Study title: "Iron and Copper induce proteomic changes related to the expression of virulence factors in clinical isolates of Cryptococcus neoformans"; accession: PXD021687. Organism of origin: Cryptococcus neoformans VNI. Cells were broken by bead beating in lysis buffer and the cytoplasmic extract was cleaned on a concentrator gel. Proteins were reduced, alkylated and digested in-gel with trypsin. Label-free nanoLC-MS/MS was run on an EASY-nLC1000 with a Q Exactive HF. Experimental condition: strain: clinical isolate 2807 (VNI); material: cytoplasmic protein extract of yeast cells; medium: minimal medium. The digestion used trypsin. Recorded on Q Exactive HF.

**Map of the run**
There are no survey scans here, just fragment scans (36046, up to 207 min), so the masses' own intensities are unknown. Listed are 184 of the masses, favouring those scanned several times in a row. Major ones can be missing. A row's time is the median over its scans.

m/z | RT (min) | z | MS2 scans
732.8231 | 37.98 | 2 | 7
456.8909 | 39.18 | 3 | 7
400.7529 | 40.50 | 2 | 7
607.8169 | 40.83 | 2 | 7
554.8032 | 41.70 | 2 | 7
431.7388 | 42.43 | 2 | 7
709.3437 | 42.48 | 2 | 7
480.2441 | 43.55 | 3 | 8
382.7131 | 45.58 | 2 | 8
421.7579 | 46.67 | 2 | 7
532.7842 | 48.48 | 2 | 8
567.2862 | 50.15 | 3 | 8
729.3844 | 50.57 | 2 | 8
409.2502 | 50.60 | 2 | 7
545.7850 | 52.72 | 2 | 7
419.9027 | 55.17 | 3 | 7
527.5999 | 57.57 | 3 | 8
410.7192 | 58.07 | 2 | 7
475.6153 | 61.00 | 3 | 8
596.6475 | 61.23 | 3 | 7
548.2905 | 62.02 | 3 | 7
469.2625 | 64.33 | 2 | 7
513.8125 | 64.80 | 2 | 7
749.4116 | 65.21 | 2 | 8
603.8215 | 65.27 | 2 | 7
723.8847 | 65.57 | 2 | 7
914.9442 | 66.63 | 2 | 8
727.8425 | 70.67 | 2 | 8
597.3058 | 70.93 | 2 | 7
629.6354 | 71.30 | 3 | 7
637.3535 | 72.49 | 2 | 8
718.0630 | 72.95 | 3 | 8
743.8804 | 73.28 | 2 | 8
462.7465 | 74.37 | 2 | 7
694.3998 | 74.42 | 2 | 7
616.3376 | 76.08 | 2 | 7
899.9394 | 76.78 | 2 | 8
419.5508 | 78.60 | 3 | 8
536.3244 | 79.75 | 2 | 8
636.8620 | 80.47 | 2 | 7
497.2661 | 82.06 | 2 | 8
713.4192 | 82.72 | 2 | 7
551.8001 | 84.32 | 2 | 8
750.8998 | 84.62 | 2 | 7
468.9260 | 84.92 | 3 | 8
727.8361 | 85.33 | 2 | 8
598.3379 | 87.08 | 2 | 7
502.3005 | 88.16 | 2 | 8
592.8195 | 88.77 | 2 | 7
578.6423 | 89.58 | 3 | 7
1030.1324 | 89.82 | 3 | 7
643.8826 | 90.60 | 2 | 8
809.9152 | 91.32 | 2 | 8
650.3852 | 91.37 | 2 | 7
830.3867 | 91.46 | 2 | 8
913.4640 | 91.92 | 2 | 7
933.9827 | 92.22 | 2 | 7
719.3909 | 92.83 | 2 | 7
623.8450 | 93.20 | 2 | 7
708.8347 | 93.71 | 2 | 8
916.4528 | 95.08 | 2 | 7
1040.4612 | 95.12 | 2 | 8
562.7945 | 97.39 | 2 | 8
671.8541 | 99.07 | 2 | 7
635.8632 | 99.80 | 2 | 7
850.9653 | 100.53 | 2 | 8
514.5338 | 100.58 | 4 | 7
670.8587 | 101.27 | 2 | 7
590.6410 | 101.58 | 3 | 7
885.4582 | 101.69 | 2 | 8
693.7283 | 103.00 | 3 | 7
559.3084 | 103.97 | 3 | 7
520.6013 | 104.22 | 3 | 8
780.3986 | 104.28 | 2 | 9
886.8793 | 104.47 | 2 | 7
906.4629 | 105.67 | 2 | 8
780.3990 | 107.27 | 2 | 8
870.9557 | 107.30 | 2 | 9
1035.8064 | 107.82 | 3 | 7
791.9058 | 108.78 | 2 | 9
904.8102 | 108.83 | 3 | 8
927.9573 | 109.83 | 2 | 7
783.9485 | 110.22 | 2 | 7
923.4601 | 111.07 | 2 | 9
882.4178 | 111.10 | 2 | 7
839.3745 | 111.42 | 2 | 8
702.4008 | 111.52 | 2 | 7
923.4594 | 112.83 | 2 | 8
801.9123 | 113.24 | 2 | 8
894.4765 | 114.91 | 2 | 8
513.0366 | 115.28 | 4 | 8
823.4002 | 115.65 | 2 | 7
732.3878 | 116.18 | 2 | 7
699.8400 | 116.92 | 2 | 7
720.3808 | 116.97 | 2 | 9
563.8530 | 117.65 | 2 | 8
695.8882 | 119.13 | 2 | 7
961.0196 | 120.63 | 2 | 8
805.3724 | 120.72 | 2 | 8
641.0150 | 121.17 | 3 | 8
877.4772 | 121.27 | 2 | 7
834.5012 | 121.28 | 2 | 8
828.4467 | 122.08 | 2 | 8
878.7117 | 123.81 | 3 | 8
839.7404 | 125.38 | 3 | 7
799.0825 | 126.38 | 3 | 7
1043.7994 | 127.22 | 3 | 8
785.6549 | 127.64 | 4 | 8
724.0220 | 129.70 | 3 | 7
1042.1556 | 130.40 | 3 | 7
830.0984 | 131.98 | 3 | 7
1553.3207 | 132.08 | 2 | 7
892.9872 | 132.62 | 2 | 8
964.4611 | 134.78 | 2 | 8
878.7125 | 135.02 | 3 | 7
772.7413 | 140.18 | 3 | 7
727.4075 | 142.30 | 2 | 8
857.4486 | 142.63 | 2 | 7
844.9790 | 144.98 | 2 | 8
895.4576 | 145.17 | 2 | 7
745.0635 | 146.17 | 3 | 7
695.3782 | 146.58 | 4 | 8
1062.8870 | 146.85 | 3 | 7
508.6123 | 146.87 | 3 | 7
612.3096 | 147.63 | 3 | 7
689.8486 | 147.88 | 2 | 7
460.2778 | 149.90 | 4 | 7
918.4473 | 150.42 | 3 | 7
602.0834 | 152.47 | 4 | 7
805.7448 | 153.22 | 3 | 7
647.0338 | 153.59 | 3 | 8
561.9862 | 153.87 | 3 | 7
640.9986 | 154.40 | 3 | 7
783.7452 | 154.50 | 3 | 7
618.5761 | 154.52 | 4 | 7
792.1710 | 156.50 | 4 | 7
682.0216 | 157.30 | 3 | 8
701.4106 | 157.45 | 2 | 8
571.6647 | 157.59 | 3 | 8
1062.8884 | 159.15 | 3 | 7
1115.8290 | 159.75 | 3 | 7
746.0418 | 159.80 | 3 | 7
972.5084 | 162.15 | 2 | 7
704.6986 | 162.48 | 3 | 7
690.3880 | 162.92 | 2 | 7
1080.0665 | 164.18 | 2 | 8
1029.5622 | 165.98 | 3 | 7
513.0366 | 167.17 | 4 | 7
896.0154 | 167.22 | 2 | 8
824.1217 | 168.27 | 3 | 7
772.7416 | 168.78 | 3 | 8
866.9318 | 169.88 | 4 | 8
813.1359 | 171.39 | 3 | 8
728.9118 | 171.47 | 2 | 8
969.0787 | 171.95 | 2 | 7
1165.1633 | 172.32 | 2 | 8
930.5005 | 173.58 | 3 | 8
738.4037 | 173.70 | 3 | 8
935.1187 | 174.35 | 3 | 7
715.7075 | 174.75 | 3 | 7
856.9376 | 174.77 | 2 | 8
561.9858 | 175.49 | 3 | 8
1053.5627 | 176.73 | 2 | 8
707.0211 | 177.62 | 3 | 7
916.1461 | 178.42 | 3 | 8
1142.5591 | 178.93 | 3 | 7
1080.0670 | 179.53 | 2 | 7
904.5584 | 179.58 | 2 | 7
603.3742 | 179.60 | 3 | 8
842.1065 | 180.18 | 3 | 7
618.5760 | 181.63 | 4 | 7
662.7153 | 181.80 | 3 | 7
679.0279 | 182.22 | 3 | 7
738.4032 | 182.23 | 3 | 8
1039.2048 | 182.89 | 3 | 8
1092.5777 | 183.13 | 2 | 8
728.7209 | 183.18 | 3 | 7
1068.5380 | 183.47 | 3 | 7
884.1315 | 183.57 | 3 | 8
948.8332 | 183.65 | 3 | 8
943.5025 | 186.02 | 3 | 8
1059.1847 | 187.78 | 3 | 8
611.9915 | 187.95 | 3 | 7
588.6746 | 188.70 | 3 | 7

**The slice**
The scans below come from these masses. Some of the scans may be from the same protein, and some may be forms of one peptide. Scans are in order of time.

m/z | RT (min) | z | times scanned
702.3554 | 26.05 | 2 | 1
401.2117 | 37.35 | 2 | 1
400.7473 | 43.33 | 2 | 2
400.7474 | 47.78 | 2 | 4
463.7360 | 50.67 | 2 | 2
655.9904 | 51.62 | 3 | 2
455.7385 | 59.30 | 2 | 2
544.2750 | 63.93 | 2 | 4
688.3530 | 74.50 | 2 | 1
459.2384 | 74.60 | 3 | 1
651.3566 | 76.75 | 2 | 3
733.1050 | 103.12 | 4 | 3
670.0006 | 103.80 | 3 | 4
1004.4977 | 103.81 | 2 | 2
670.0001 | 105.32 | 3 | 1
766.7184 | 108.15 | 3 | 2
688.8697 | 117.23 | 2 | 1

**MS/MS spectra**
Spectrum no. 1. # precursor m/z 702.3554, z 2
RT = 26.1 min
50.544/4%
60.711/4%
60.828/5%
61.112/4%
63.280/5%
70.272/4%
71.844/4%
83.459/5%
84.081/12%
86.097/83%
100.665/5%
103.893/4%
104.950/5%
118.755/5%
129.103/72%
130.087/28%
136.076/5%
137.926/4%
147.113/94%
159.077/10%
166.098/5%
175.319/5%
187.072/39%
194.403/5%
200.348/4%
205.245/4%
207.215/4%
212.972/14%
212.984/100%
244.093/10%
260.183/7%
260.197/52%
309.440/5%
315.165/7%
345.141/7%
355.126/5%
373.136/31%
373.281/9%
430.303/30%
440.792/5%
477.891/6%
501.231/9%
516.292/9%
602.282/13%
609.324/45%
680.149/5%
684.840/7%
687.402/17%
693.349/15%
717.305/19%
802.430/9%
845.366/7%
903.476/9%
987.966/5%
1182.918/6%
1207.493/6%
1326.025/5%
Peak annotations: Imm-K-NH3 84.081; Imm-L/I 86.097; y1-H2O 129.103; y1-NH3 130.087; y1 147.113; a2 159.077; b2 187.072; b3 244.093; y2 260.197; GEK internal 315.165; a4 345.141; b4-H2O 355.126; b4 373.136; y3 373.281; y4 430.303; b5 501.231; y9^2+ 516.292; b6 602.282; y11^2+ 609.324; y6 687.402; p-H2O^2+ 693.349; b7 717.305; y7 802.430; b8 845.366; y8 903.476
Putative peptide: GEGEKTDQEGLIK
Match confidence: very strong
Close rivals: none in contention
Source protein: 2,3-bisphosphoglycerate-independent phosphoglycerate mutase (CNAG_06900, J9VL33)

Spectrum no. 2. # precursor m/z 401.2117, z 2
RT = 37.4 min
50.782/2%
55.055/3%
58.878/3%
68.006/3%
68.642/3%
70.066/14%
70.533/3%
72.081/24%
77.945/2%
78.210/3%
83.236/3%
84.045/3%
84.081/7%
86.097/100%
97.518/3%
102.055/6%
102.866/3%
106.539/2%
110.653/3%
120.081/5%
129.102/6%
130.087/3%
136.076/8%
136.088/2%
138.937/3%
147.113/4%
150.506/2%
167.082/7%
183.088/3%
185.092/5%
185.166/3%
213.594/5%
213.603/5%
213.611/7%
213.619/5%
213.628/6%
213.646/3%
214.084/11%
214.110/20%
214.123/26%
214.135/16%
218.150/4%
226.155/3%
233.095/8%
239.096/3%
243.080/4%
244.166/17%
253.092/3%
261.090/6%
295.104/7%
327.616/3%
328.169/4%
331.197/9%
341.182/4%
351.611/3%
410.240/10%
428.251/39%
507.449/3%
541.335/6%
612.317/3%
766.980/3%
Peak annotations: Imm-P 70.066; Imm-E-H2O 84.045; Imm-K-NH3 84.081; Imm-L/I 86.097; a1 102.055; y1-H2O 129.102; y1-NH3 130.087; y1 147.113; PS-H2O internal 167.082; PS internal 185.092; y2-H2O 226.155; a2 233.095; b2-H2O 243.080; y2 244.166; b2 261.090; y3 331.197; y4-H2O 410.240; y4 428.251; y5 541.335
Putative peptide: EMIPSPK
Match confidence: very strong
Close rivals: none in contention
Source protein: 2,3-bisphosphoglycerate-independent phosphoglycerate mutase (CNAG_06900, J9VL33)

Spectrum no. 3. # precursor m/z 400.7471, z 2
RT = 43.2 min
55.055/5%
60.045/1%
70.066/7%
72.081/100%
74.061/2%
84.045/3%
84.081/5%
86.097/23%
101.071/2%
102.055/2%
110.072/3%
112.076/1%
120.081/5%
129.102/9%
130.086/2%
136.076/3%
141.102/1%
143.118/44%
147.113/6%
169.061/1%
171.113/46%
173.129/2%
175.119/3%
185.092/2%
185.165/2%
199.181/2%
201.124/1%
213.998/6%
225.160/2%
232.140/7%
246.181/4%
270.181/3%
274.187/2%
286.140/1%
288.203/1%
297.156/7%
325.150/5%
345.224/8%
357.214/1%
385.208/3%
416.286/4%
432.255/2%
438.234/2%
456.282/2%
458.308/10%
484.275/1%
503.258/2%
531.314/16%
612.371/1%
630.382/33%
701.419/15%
Peak annotations: Imm-V 72.081; Imm-K-NH3 84.081; Imm-L/I 86.097; y1-H2O 129.102; y1-NH3 130.086; a2 143.118; y1 147.113; b2 171.113; y2 246.181; b3 270.181; AVD internal 286.140; a4 357.214; b4 385.208; y4 416.286; y5 531.314; y6-H2O 612.371; y6 630.382; y7 701.419
Putative peptide: VAVDGLVK
Match confidence: very strong
Close rivals: none in contention
Source protein: 2,3-bisphosphoglycerate-independent phosphoglycerate mutase (CNAG_06900, J9VL33)

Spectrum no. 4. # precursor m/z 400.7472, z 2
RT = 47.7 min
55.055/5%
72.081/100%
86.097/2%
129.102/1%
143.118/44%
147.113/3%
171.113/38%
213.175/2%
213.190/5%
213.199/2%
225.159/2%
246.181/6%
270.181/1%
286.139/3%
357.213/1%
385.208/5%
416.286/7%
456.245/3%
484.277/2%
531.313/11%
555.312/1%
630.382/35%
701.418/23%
Same precursor as scan 3, but 4 min later. Recurring here: scan 3's b3, b4, y1, y2, y4, y5, y6 and y7.
Peak annotations: Imm-V 72.081; Imm-L/I 86.097; y1-H2O 129.102; a2 143.118; y1 147.113; b2 171.113; y2 246.181; b3 270.181; AVD internal 286.139; a4 357.213; b4 385.208; y4 416.286; y5 531.313; b6 555.312; y6 630.382; y7 701.418
Putative peptide: VAVDGLVK
Match confidence: very strong
Close rivals: none in contention
Source protein: 2,3-bisphosphoglycerate-independent phosphoglycerate mutase (CNAG_06900, J9VL33)

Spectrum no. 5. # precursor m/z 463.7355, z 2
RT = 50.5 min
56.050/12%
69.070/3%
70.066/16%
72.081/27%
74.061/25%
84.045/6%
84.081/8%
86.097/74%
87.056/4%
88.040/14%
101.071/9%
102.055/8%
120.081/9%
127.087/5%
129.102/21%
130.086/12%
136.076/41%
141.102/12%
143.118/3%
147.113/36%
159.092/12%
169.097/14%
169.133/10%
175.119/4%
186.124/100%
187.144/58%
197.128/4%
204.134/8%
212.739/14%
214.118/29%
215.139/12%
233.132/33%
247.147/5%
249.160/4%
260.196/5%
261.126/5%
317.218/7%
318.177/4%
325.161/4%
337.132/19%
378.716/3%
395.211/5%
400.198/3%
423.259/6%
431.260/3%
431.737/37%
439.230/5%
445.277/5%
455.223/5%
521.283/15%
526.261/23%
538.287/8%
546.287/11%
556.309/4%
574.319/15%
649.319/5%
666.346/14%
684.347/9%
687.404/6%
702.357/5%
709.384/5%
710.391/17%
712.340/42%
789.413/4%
Peak annotations: Imm-Q-NH3 84.045; Imm-K-NH3 84.081; Imm-L/I 86.097; Imm-D 88.040; Imm-Q 101.071; y1-H2O 129.102; y1-NH3 130.086; Imm-Y 136.076; y1 147.113; b2-CH4SO 197.128; a2 233.132; y2 260.196; b2 261.126; y5-NH3^2+ 325.161; y3 423.259; p-CH4SO^2+ 431.737; p-NH3^2+ 455.223; y4 538.287; y5-NH3 649.319; y5 666.346
Putative peptide: M(+15.99)LQDYIK
Match confidence: very strong
Close rivals: none in contention
Source protein: 2,3-bisphosphoglycerate-independent phosphoglycerate mutase (CNAG_06900, J9VL33)
Further peaks fit a co-eluting peptide: NVWSYTR (2+, m/z 463.23): y1 175.119; b2 214.118; b3 400.198; y3 439.230; y4 526.261; y5 712.340

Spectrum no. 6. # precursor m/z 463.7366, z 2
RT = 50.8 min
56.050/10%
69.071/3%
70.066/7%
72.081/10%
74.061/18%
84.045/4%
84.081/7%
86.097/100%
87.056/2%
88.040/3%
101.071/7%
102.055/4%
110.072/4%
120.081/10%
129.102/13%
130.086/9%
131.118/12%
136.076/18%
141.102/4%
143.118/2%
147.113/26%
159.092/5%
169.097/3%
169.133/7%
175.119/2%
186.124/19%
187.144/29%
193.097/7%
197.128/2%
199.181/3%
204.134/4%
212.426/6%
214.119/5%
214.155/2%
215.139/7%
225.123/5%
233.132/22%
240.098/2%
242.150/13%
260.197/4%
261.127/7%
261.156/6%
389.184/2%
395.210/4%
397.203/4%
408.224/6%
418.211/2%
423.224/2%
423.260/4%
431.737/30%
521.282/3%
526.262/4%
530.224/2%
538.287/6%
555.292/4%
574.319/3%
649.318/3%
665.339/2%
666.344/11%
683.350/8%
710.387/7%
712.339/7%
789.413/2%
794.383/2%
The same precursor as scan 5 and at about the same time. The peaks in common include scan 5's b2, y1, y2, y3, y4 and y5.
Peak annotations: Imm-Q-NH3 84.045; Imm-K-NH3 84.081; Imm-L/I 86.097; Imm-D 88.040; Imm-Q 101.071; y1-H2O 129.102; y1-NH3 130.086; Imm-Y 136.076; y1 147.113; b2-CH4SO 197.128; a2 233.132; y2 260.197; b2 261.127; b3 389.184; y3 423.260; p-CH4SO^2+ 431.737; y4 538.287; y5-NH3 649.318; y5 666.344
Putative peptide: M(+15.99)LQDYIK
Match confidence: very strong
Close rivals: none in contention
Source protein: 2,3-bisphosphoglycerate-independent phosphoglycerate mutase (CNAG_06900, J9VL33)
Further peaks fit a co-eluting peptide: IQQFFGGK (2+, m/z 462.75): y2 204.134; b2 242.150; y3 261.156; y4 408.224; y5 555.292; y6 683.350

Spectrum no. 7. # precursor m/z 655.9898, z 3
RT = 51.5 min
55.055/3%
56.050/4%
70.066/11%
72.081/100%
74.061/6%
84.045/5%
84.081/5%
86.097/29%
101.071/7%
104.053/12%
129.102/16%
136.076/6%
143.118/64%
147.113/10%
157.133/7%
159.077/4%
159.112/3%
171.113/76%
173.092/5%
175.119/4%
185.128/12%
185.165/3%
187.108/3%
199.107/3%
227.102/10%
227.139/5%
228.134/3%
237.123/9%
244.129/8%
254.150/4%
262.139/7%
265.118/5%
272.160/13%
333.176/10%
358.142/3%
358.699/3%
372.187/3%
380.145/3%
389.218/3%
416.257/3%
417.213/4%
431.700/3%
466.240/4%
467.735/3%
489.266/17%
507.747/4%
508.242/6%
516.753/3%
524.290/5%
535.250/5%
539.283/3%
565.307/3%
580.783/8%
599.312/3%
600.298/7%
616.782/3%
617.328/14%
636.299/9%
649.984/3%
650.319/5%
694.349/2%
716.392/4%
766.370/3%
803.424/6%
Peak annotations: Imm-P 70.066; Imm-V 72.081; y1^2+ 74.061; Imm-E-H2O 84.045; Imm-K-NH3 84.081; Imm-Q 101.071; Imm-M 104.053; y1-H2O 129.102; Imm-Y 136.076; a2 143.118; y1 147.113; SV-CO internal 159.112; b2 171.113; AT internal 173.092; SV internal 187.108; PE-CO internal 199.107; PE internal 227.102; VQ internal 228.134; TY-CO internal 237.123; y2-H2O 244.129; b3-H2O 254.150; y2 262.139; TY internal 265.118; b3 272.160; y3 333.176; PEM internal 358.142; y7^2+ 358.699; DKQ internal 372.187; TYD internal 380.145; b4-H2O 417.213; y9^2+ 467.735; y5 489.266; b9-H2O^2+ 507.747; b9-NH3^2+ 508.242; b9^2+ 516.753; YDKQ internal 535.250; y11^2+ 580.783; y6-H2O 599.312; y6-NH3 600.298; b11-H2O^2+ 616.782; y6 617.328; y12-NH3^2+ 636.299; p-H2O^3+ 649.984; p-NH3^3+ 650.319; y7 716.392; y14^2+ 766.370; y8 803.424
Putative peptide: VATYDKQPEMSVQGVADK
Match confidence: very strong
Close rivals: none in contention
Source protein: 2,3-bisphosphoglycerate-independent phosphoglycerate mutase (CNAG_06900, J9VL33)

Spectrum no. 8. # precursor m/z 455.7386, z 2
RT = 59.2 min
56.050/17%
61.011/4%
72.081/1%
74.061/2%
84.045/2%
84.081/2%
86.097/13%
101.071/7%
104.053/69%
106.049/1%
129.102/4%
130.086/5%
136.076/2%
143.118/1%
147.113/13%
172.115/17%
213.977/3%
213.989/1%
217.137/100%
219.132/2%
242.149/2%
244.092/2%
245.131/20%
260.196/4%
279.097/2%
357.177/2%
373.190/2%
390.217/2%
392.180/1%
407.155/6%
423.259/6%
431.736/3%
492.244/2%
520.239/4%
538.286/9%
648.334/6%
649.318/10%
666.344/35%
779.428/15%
Compared with scan 5, this peptide measures about 15.99 Da lighter. The peaks in common include scan 5's y1, y2, y3, y4 and y5. Moved by the same mass: scan 5's b2 to 245.131.
Peak annotations: Imm-Q-NH3 84.045; Imm-K-NH3 84.081; Imm-L/I 86.097; Imm-Q 101.071; Imm-M 104.053; y1-H2O 129.102; y1-NH3 130.086; Imm-Y 136.076; y1 147.113; a2 217.137; LQ internal 242.149; QD internal 244.092; b2 245.131; y2 260.196; DY internal 279.097; LQD internal 357.177; b3 373.190; y6^2+ 390.217; DYI internal 392.180; QDY internal 407.155; y3 423.259; LQDY internal 520.239; y4 538.286; y5-H2O 648.334; y5-NH3 649.318; y5 666.344; y6 779.428
Putative peptide: MLQDYIK
Match confidence: very strong
Close rivals: none in contention
Source protein: 2,3-bisphosphoglycerate-independent phosphoglycerate mutase (CNAG_06900, J9VL33)

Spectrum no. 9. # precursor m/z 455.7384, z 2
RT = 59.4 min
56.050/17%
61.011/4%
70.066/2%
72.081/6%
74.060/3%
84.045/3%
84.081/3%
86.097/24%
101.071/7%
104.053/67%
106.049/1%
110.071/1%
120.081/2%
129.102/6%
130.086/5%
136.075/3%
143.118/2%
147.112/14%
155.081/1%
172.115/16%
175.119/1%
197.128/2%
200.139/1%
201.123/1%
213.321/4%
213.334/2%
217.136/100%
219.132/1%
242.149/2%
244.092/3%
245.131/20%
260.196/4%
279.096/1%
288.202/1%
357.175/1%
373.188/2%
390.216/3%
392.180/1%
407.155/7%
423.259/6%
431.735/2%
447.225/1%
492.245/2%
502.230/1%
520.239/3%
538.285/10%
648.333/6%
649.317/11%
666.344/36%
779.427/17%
The same precursor as scan 8 and at about the same time. The peaks in common include that scan's b3, y1, y2, y3, y4, y5, y6 and y6^2+.
Peak annotations: Imm-Q-NH3 84.045; Imm-K-NH3 84.081; Imm-L/I 86.097; Imm-Q 101.071; Imm-M 104.053; y1-H2O 129.102; y1-NH3 130.086; Imm-Y 136.075; y1 147.112; a2 217.136; LQ internal 242.149; QD internal 244.092; b2 245.131; y2 260.196; DY internal 279.096; LQD internal 357.175; b3 373.188; y6^2+ 390.216; DYI internal 392.180; QDY internal 407.155; y3 423.259; p-NH3^2+ 447.225; LQDY internal 520.239; y4 538.285; y5-H2O 648.333; y5-NH3 649.317; y5 666.344; y6 779.427
Putative peptide: MLQDYIK
Match confidence: very strong
Close rivals: none in contention
Source protein: 2,3-bisphosphoglycerate-independent phosphoglycerate mutase (CNAG_06900, J9VL33)

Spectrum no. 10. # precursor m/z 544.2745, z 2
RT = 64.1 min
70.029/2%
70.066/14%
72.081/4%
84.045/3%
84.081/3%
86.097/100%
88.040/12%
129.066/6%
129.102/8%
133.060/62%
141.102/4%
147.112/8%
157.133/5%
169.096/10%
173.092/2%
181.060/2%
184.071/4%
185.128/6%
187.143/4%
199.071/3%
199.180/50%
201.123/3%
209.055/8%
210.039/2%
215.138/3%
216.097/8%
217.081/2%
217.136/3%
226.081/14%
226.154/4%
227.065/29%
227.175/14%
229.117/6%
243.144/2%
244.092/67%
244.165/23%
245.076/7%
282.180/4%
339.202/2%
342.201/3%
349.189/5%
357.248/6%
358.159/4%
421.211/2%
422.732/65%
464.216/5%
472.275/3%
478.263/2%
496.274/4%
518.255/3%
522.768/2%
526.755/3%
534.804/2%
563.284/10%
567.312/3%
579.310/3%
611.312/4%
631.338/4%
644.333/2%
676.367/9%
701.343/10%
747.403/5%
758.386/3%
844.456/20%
Peak annotations: Imm-P 70.066; Imm-V 72.081; Imm-Q-NH3 84.045; Imm-K-NH3 84.081; Imm-L/I 86.097; a1 88.040; y1-H2O 129.102; PA-CO internal 141.102; y1 147.112; AI-CO internal 157.133; PA internal 169.096; AI internal 185.128; a2 216.097; b2-H2O 226.081; b2-NH3 227.065; b2 244.092; PAI internal 282.180; y3 349.189; y8^2+ 422.732; y4 464.216; PAIVD internal 496.274; y5 563.284; PAIVDA internal 567.312; y6 676.367; y7 747.403; y8 844.456
Putative peptide: DQPAIVDAMK
Match confidence: very strong
Close rivals: none in contention
Source protein: 2,3-bisphosphoglycerate-independent phosphoglycerate mutase (CNAG_06900, J9VL33)

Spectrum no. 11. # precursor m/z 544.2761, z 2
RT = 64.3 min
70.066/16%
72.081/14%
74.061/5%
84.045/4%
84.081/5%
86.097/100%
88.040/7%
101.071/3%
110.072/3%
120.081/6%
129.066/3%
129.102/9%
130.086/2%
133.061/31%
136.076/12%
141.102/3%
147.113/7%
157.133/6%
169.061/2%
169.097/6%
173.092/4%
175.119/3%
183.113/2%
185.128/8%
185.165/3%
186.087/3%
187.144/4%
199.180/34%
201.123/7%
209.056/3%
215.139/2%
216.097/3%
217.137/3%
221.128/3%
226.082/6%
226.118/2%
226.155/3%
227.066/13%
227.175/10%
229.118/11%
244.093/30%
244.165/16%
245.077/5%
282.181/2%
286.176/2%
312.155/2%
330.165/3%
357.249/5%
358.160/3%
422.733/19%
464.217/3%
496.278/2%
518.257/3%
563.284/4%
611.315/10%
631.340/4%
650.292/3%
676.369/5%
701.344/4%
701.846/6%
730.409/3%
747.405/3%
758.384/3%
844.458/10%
The same precursor as scan 10 and at about the same time. Shared peaks include that scan's b2, y1, y4, y5, y6, y7, y8 and y8^2+.
Peak annotations: Imm-P 70.066; Imm-V 72.081; Imm-Q-NH3 84.045; Imm-K-NH3 84.081; Imm-L/I 86.097; a1 88.040; Imm-Q 101.071; y1-H2O 129.102; y1-NH3 130.086; PA-CO internal 141.102; y1 147.113; AI-CO internal 157.133; PA internal 169.097; AI internal 185.128; a2 216.097; b2-H2O 226.082; QP internal 226.118; b2-NH3 227.066; b2 244.093; PAI internal 282.181; y8^2+ 422.733; y4 464.217; PAIVD internal 496.278; y5 563.284; y6 676.369; y7 747.405; y8 844.458
Putative peptide: DQPAIVDAMK
Match confidence: very strong
Close rivals: none in contention
Source protein: 2,3-bisphosphoglycerate-independent phosphoglycerate mutase (CNAG_06900, J9VL33)

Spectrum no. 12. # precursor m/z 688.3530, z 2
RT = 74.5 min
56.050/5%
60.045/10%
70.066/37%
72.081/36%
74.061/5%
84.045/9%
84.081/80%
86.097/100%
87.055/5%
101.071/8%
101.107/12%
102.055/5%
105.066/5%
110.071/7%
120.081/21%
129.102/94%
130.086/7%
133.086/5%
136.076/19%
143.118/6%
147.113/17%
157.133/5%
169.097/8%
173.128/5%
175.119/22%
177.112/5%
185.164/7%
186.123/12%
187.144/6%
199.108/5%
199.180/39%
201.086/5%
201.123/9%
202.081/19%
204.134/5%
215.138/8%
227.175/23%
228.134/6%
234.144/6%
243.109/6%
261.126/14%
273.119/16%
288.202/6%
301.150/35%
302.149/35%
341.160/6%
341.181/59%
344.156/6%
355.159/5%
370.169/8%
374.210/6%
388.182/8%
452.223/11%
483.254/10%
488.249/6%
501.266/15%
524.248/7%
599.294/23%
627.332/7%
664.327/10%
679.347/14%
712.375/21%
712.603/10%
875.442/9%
Peak annotations: Imm-S 60.045; Imm-K-NH3 84.081; Imm-L/I 86.097; Imm-N 87.055; a1 101.107; Imm-F 120.081; Imm-Y 136.076; b2-NH3 169.097; y1 175.119; b2 186.123; b3 301.150; b4-H2O 370.169; b4 388.182; y3 452.223; b5-H2O 483.254; b5 501.266; y4 599.294; b6 664.327; p-H2O^2+ 679.347; y5 712.375; y6 875.442
Putative peptide: KGDSLYLFNYR
Match confidence: very strong
Close rivals: none in contention
Source protein: 2,3-bisphosphoglycerate-independent phosphoglycerate mutase (CNAG_06900, J9VL33)

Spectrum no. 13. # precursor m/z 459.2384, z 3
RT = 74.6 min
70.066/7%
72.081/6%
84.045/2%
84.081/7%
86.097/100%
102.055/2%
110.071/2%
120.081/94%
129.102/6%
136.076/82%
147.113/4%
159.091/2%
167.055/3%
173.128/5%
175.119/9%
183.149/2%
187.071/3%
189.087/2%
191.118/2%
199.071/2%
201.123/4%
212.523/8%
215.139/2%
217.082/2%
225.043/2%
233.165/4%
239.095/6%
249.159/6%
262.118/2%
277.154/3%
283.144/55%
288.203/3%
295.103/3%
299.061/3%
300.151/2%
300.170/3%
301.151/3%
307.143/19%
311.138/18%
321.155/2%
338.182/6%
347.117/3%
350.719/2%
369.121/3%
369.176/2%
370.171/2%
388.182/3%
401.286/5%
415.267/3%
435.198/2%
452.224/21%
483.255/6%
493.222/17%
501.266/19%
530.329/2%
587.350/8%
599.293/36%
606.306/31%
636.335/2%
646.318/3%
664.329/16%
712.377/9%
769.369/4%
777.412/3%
The same neutral mass as scan 12, in a different charge state and at about the same time. Recurring here: scan 12's b3, b4, b5, b6, y1, y3, y4 and y5.
Peak annotations: Imm-K-NH3 84.081; Imm-L/I 86.097; Imm-F 120.081; Imm-Y 136.076; SL-CO internal 173.128; y1 175.119; SL internal 201.123; LY-CO internal 249.159; FN internal 262.118; LY internal 277.154; y4^2+ 300.151; b3 301.151; y2-NH3 321.155; y2 338.182; b4-H2O 370.171; b4 388.182; y3-NH3 435.198; y3 452.224; b5-H2O 483.255; b5 501.266; y4 599.293; a6 636.335; b6-H2O 646.318; b6 664.329; y5 712.377; b7 777.412
Putative peptide: KGDSLYLFNYR
Match confidence: very strong
Close rivals: none in contention
Source protein: 2,3-bisphosphoglycerate-independent phosphoglycerate mutase (CNAG_06900, J9VL33)

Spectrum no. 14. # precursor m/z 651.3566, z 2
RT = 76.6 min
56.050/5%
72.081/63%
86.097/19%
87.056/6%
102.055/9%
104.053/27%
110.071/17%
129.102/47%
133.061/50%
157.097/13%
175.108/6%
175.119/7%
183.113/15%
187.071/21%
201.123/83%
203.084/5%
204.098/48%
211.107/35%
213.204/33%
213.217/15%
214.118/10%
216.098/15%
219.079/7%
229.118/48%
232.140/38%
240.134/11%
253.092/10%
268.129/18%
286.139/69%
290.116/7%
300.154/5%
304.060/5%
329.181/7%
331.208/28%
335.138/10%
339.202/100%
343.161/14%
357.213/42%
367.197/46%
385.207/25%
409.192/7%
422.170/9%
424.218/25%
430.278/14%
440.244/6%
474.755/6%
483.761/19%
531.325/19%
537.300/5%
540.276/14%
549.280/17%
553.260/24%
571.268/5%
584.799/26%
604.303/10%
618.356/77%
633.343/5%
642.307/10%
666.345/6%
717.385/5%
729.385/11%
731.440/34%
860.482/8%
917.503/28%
Peak annotations: Imm-V 72.081; Imm-L/I 86.097; a1 102.055; VG-CO internal 129.102; VG internal 157.097; y1 175.119; GE internal 187.071; a2 201.123; b2-H2O 211.107; GVG internal 214.118; b2 229.118; y2 232.140; b3-H2O 268.129; b3 286.139; GEI internal 300.154; y3 331.208; GVGE internal 343.161; a4 357.213; b4-H2O 367.197; b4 385.207; b5-H2O 424.218; y4 430.278; y5 531.325; y11^2+ 537.300; b6-H2O 553.260; b6 571.268; y6 618.356; b7-H2O 666.345; y7 731.440; y8 860.482; y9 917.503
Putative peptide: EVGVGEISTVVGR
Match confidence: very strong
Close rivals: none in contention
Source protein: 2,3-bisphosphoglycerate-independent phosphoglycerate mutase (CNAG_06900, J9VL33)

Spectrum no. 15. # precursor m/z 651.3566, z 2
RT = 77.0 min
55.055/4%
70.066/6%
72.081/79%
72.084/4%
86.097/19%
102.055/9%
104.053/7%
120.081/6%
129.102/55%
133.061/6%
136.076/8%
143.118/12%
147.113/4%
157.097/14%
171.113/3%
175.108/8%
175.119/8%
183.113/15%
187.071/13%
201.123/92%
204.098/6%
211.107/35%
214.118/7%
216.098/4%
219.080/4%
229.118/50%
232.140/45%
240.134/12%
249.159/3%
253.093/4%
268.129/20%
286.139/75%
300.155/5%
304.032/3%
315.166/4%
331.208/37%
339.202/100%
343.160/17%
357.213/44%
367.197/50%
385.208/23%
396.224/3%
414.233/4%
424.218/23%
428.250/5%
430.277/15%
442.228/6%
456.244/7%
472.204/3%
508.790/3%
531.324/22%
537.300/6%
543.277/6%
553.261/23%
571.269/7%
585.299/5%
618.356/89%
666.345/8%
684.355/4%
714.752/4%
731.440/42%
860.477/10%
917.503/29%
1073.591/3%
Same precursor as scan 14 and at about the same time. Recurring here: that scan's y3, y4, y5, y6, y7, y8, y9 and y11^2+.
Peak annotations: Imm-V 72.081; Imm-L/I 86.097; a1 102.055; VG-CO internal 129.102; VG internal 157.097; y1 175.119; GE internal 187.071; a2 201.123; b2-H2O 211.107; GVG internal 214.118; b2 229.118; y2 232.140; b3-H2O 268.129; b3 286.139; GEI internal 300.155; y3 331.208; GVGE internal 343.160; a4 357.213; b4-H2O 367.197; b4 385.208; a5 414.233; b5-H2O 424.218; y4 430.277; b5 442.228; y10^2+ 508.790; y5 531.324; y11^2+ 537.300; a6 543.277; b6-H2O 553.261; b6 571.269; y6 618.356; b7-H2O 666.345; b7 684.355; y7 731.440; y8 860.477; y9 917.503; y11 1073.591
Putative peptide: EVGVGEISTVVGR
Match confidence: very strong
Close rivals: none in contention
Source protein: 2,3-bisphosphoglycerate-independent phosphoglycerate mutase (CNAG_06900, J9VL33)

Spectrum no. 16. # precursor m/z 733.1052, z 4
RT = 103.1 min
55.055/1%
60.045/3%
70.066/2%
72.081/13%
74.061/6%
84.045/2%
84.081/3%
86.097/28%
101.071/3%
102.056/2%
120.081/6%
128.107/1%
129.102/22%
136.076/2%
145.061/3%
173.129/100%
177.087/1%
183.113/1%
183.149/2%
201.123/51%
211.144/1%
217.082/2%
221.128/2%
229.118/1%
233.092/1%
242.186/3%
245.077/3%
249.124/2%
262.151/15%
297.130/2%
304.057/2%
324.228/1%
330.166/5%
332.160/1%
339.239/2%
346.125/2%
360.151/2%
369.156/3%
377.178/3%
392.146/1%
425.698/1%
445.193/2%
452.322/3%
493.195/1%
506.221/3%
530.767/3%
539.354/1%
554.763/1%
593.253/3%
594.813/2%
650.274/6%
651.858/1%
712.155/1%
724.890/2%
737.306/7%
Peak annotations: Imm-S 60.045; Imm-P 70.066; Imm-V 72.081; a1 74.061; Imm-E-H2O 84.045; Imm-K-NH3 84.081; Imm-L/I 86.097; Imm-E 102.056; Imm-F 120.081; Imm-Y 136.076; SG internal 145.061; a2 173.129; b2-H2O 183.113; PI-CO internal 183.149; b2 201.123; PI internal 211.144; TD internal 217.082; VE internal 229.118; IK internal 242.186; ED internal 245.077; y2 262.151; y5^2+ 297.130; PII internal 324.228; b3 330.166; IKP internal 339.239; TDE internal 346.125; y3-NH3 360.151; y7^2+ 369.156; y3 377.178; DEF internal 392.146; y8^2+ 425.698; b4 445.193; IKPI internal 452.322; TDEF internal 493.195; y4 506.221; y10^2+ 530.767; y5 593.253; y11^2+ 594.813; y6 650.274; y13^2+ 724.890; y7 737.306
Putative peptide: TVEDGYEKDVTDEFIKPIISGSEDSR
Match confidence: very strong
Close rivals: none in contention
Source protein: 2,3-bisphosphoglycerate-independent phosphoglycerate mutase (CNAG_06900, J9VL33)

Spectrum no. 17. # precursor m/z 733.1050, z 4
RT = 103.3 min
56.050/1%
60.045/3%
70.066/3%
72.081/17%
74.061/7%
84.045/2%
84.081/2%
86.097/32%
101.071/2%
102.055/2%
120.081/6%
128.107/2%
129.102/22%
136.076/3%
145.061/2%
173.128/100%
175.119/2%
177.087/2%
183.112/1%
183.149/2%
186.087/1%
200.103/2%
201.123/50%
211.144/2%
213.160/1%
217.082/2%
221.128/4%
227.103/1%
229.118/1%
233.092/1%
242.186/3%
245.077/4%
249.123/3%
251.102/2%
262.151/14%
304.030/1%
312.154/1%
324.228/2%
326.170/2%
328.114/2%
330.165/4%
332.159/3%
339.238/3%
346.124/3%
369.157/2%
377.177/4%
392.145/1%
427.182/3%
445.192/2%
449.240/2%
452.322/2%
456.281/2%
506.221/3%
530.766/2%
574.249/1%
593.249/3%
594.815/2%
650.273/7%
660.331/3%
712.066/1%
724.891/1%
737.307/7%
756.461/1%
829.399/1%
Same precursor as scan 16 and at about the same time. Shared peaks include that scan's y4, y5, y6, y7, y7^2+, y10^2+, y11^2+ and y13^2+.
Peak annotations: Imm-S 60.045; Imm-P 70.066; Imm-V 72.081; a1 74.061; Imm-E-H2O 84.045; Imm-K-NH3 84.081; Imm-L/I 86.097; Imm-E 102.055; Imm-F 120.081; Imm-Y 136.076; SG internal 145.061; a2 173.128; y1 175.119; b2-H2O 183.112; PI-CO internal 183.149; b2 201.123; PI internal 211.144; TD internal 217.082; VE internal 229.118; IK internal 242.186; ED internal 245.077; y2 262.151; b3-H2O 312.154; PII internal 324.228; TDE-H2O internal 328.114; b3 330.165; IKP internal 339.238; TDE internal 346.124; y7^2+ 369.157; y3 377.177; DEF internal 392.145; b4-H2O 427.182; b4 445.192; IKPI internal 452.322; y4 506.221; y10^2+ 530.766; y5 593.249; y11^2+ 594.815; y6 650.273; y13^2+ 724.891; y7 737.307
Putative peptide: TVEDGYEKDVTDEFIKPIISGSEDSR
Match confidence: very strong
Close rivals: none in contention
Source protein: 2,3-bisphosphoglycerate-independent phosphoglycerate mutase (CNAG_06900, J9VL33)

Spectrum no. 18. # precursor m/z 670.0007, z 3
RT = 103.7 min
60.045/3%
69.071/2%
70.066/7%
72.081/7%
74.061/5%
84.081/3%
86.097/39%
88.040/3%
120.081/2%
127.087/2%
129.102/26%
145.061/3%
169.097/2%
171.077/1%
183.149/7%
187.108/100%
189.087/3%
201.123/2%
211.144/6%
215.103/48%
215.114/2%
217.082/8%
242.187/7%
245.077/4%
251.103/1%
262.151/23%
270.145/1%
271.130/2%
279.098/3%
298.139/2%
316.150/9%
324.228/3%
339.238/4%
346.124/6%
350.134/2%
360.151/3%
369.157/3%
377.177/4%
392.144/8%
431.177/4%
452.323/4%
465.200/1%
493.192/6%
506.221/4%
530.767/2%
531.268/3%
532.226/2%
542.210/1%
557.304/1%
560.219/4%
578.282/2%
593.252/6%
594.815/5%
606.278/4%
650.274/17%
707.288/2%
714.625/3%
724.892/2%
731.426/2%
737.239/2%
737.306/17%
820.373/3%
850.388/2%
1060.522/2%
Relative to scan 17, this peptide measures about 921.41 Da lighter. Recurring here: scan 17's y4, y5, y6, y7, y7^2+, y10^2+, y11^2+ and y13^2+.
Peak annotations: Imm-S 60.045; Imm-P 70.066; Imm-V 72.081; Imm-T 74.061; Imm-K-NH3 84.081; Imm-L/I 86.097; a1 88.040; Imm-F 120.081; SG internal 145.061; PI-CO internal 183.149; a2 187.108; TD-CO internal 189.087; VT internal 201.123; PI internal 211.144; b2 215.103; TD internal 217.082; IK internal 242.187; DE internal 245.077; y2 262.151; b3-H2O 298.139; b3 316.150; PII internal 324.228; IKP internal 339.238; TDE internal 346.124; y3-NH3 360.151; y7^2+ 369.157; y3 377.177; DEF internal 392.144; b4 431.177; IKPI internal 452.323; TDEF internal 493.192; y4 506.221; y10^2+ 530.767; a5 532.226; b5-H2O 542.210; b5 560.219; y5 593.252; y11^2+ 594.815; y6 650.274; b6 707.288; y13^2+ 724.892; y7 737.306; b7 820.373; y8 850.388; y10 1060.522
Putative peptide: DVTDEFIKPIISGSEDSR
Match confidence: very strong
Close rivals: none in contention
Source protein: 2,3-bisphosphoglycerate-independent phosphoglycerate mutase (CNAG_06900, J9VL33)

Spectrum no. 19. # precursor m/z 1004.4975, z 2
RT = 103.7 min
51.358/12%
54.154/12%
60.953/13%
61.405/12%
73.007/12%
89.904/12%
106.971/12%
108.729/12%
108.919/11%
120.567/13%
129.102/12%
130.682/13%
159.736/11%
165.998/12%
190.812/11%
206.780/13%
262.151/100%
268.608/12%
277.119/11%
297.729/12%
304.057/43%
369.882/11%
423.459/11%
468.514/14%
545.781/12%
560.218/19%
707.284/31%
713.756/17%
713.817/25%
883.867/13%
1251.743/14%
The same neutral mass as scan 18, in a different charge state and at about the same time. The peaks in common include that scan's b5, b6 and y2.
Peak annotations: y2 262.151; b5 560.218; b6 707.284
Putative peptide: DVTDEFIKPIISGSEDSR
Match confidence: weak
Close rivals: none in contention
Source protein: 2,3-bisphosphoglycerate-independent phosphoglycerate mutase (CNAG_06900, J9VL33), if the peptide is right

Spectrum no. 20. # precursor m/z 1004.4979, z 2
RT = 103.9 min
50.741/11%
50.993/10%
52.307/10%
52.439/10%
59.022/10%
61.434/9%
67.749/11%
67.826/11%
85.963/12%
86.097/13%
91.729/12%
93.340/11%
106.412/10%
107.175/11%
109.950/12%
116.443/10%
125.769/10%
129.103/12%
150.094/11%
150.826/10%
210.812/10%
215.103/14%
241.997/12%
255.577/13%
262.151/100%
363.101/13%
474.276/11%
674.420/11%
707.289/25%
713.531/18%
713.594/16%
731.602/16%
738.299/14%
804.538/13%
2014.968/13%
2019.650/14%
Same neutral mass as scan 18, at another charge and at about the same time. Recurring here: scan 18's b2, b6 and y2.
Peak annotations: Imm-L/I 86.097; b2 215.103; y2 262.151; b6 707.289
Putative peptide: DVTDEFIKPIISGSEDSR
Match confidence: weak
Close rivals: none in contention
Source protein: 2,3-bisphosphoglycerate-independent phosphoglycerate mutase (CNAG_06900, J9VL33), if the peptide is right

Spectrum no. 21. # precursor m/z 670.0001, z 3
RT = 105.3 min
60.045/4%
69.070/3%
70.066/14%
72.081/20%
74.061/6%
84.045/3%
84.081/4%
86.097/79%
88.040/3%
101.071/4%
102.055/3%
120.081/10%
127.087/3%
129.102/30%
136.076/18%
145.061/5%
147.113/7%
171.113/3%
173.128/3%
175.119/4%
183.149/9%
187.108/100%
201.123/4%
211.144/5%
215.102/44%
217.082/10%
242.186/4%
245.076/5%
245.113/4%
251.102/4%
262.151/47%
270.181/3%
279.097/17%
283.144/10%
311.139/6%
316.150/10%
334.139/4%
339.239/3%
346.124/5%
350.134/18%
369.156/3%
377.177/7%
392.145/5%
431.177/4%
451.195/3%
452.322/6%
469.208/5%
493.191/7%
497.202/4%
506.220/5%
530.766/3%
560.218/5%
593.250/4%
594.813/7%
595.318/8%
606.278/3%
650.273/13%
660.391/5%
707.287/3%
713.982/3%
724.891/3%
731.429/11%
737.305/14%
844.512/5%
Same precursor as scan 18, but 2 min later. Recurring here: that scan's y4, y5, y6, y7, y7^2+, y10^2+, y11^2+ and y13^2+.
Peak annotations: Imm-S 60.045; Imm-P 70.066; Imm-V 72.081; Imm-T 74.061; Imm-E-H2O 84.045; Imm-K-NH3 84.081; Imm-L/I 86.097; a1 88.040; Imm-E 102.055; Imm-F 120.081; SG internal 145.061; VT-CO internal 173.128; y1 175.119; PI-CO internal 183.149; a2 187.108; VT internal 201.123; PI internal 211.144; b2 215.102; TD internal 217.082; IK internal 242.186; DE internal 245.076; y2 262.151; b3 316.150; IKP internal 339.239; TDE internal 346.124; y7^2+ 369.156; y3 377.177; DEF internal 392.145; b4 431.177; IKPI internal 452.322; TDEF internal 493.191; y4 506.220; y10^2+ 530.766; b5 560.218; y5 593.250; y11^2+ 594.813; y11^2+ isotope 595.318; y6 650.273; b6 707.287; y13^2+ 724.891; y7 737.305
Putative peptide: DVTDEFIKPIISGSEDSR
Match confidence: very strong
Close rivals: none in contention
Source protein: 2,3-bisphosphoglycerate-independent phosphoglycerate mutase (CNAG_06900, J9VL33)

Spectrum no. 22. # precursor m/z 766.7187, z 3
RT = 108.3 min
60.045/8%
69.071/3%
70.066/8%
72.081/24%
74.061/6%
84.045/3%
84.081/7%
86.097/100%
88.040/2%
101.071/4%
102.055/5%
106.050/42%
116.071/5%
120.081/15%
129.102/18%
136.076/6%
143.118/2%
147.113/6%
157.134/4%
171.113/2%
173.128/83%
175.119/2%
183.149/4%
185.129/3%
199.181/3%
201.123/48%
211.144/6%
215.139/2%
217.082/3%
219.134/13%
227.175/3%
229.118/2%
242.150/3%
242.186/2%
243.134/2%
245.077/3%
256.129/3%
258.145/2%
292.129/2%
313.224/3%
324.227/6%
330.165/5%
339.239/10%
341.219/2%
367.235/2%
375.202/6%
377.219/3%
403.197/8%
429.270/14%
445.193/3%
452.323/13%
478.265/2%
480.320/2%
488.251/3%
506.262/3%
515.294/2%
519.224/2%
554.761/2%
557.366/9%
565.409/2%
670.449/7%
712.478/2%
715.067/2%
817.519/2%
Against scan 17, the neutral mass is about 631.26 Da lighter. The peaks in common include that scan's b2, b3 and b4. Shifted by that mass: scan 17's y7 to 106.050 (y1 here).
Peak annotations: Imm-S 60.045; Imm-P 70.066; Imm-V 72.081; a1 74.061; Imm-E-H2O 84.045; Imm-K-NH3 84.081; Imm-L/I 86.097; y1-H2O 88.040; Imm-E 102.055; y1 106.050; Imm-F 120.081; Imm-Y 136.076; a2 173.128; PI-CO internal 183.149; II-CO internal 199.181; b2 201.123; PI internal 211.144; TD internal 217.082; y2 219.134; II internal 227.175; VE internal 229.118; IK internal 242.186; ED internal 245.077; EK internal 258.145; PII internal 324.227; b3 330.165; IKP internal 339.239; y4 429.270; b4 445.193; IKPI internal 452.323; b9^2+ 519.224; y5 557.366; y6 670.449; y7 817.519
Putative peptide: TVEDGYEKDVTDEFIKPIIS
Match confidence: very strong
Close rivals: none in contention
Source protein: 2,3-bisphosphoglycerate-independent phosphoglycerate mutase (CNAG_06900, J9VL33)

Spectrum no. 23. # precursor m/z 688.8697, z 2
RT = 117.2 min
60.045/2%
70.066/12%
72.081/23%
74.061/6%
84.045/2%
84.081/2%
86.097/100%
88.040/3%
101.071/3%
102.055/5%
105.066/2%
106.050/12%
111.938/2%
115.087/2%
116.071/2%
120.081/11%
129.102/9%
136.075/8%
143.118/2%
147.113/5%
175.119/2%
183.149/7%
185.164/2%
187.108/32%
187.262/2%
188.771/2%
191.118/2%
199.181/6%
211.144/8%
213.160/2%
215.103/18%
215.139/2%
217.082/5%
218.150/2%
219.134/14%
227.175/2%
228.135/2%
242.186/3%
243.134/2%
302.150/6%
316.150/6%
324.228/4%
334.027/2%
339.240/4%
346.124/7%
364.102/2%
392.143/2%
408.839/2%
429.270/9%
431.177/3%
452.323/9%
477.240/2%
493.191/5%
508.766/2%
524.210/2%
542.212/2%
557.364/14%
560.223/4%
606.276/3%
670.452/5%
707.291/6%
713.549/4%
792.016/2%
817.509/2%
Relative to scan 21, this peptide measures about 631.25 Da lighter. Shared peaks include scan 21's b2, b3, b4, b5 and b6. Moved by the same mass: that scan's y7 to 106.050 (y1 here).
Peak annotations: Imm-S 60.045; Imm-P 70.066; Imm-V 72.081; Imm-T 74.061; Imm-E-H2O 84.045; Imm-K-NH3 84.081; Imm-L/I 86.097; a1 88.040; Imm-E 102.055; y1 106.050; Imm-F 120.081; PI-CO internal 183.149; a2 187.108; II-CO internal 199.181; PI internal 211.144; b2 215.103; TD internal 217.082; y2 219.134; II internal 227.175; IK internal 242.186; b3 316.150; PII internal 324.228; IKP internal 339.240; TDE internal 346.124; DEF internal 392.143; y4 429.270; b4 431.177; IKPI internal 452.323; TDEF internal 493.191; b5-H2O 542.212; y5 557.364; b5 560.223; y6 670.452; b6 707.291; y7 817.509
Putative peptide: DVTDEFIKPIIS
Match confidence: very strong
Close rivals: none in contention
Source protein: 2,3-bisphosphoglycerate-independent phosphoglycerate mutase (CNAG_06900, J9VL33)

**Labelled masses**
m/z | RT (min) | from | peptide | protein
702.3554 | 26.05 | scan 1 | GEGEKTDQEGLIK | 2,3-bisphosphoglycerate-independent phosphoglycerate mutase (J9VL33)
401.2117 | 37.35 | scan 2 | EMIPSPK | 2,3-bisphosphoglycerate-independent phosphoglycerate mutase (J9VL33)
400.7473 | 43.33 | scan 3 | VAVDGLVK | 2,3-bisphosphoglycerate-independent phosphoglycerate mutase (J9VL33)
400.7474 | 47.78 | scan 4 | VAVDGLVK | 2,3-bisphosphoglycerate-independent phosphoglycerate mutase (J9VL33)
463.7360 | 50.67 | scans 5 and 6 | M(+15.99)LQDYIK | 2,3-bisphosphoglycerate-independent phosphoglycerate mutase (J9VL33)
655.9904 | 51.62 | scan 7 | VATYDKQPEMSVQGVADK | 2,3-bisphosphoglycerate-independent phosphoglycerate mutase (J9VL33)
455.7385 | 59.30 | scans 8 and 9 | MLQDYIK | 2,3-bisphosphoglycerate-independent phosphoglycerate mutase (J9VL33)
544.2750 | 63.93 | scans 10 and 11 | DQPAIVDAMK | 2,3-bisphosphoglycerate-independent phosphoglycerate mutase (J9VL33)
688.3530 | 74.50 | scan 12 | KGDSLYLFNYR | 2,3-bisphosphoglycerate-independent phosphoglycerate mutase (J9VL33)
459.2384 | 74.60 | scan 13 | KGDSLYLFNYR | 2,3-bisphosphoglycerate-independent phosphoglycerate mutase (J9VL33)
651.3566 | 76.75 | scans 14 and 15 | EVGVGEISTVVGR | 2,3-bisphosphoglycerate-independent phosphoglycerate mutase (J9VL33)
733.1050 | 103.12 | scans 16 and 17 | TVEDGYEKDVTDEFIKPIISGSEDSR | 2,3-bisphosphoglycerate-independent phosphoglycerate mutase (J9VL33)
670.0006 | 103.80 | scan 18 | DVTDEFIKPIISGSEDSR | 2,3-bisphosphoglycerate-independent phosphoglycerate mutase (J9VL33)
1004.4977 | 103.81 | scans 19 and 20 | DVTDEFIKPIISGSEDSR (uncertain) | 2,3-bisphosphoglycerate-independent phosphoglycerate mutase (J9VL33), if the peptide is right
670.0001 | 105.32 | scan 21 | DVTDEFIKPIISGSEDSR | 2,3-bisphosphoglycerate-independent phosphoglycerate mutase (J9VL33)
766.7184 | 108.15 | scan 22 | TVEDGYEKDVTDEFIKPIIS | 2,3-bisphosphoglycerate-independent phosphoglycerate mutase (J9VL33)
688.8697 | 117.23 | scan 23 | DVTDEFIKPIIS | 2,3-bisphosphoglycerate-independent phosphoglycerate mutase (J9VL33)

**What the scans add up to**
- Scans 1, 2, 3, 4, 5, 6, 7, 8, 9, 10, 11, 12, 13, 14, 15, 16, 17, 18, 21, 22 and 23: 12 peptides of 2,3-bisphosphoglycerate-independent phosphoglycerate mutase (CNAG_06900, J9VL33). These scans cover residues 114-123, 187-206, 221-267, 270-280 and 374-398 of its 532 residues. Scans 19 and 20 may belong here too.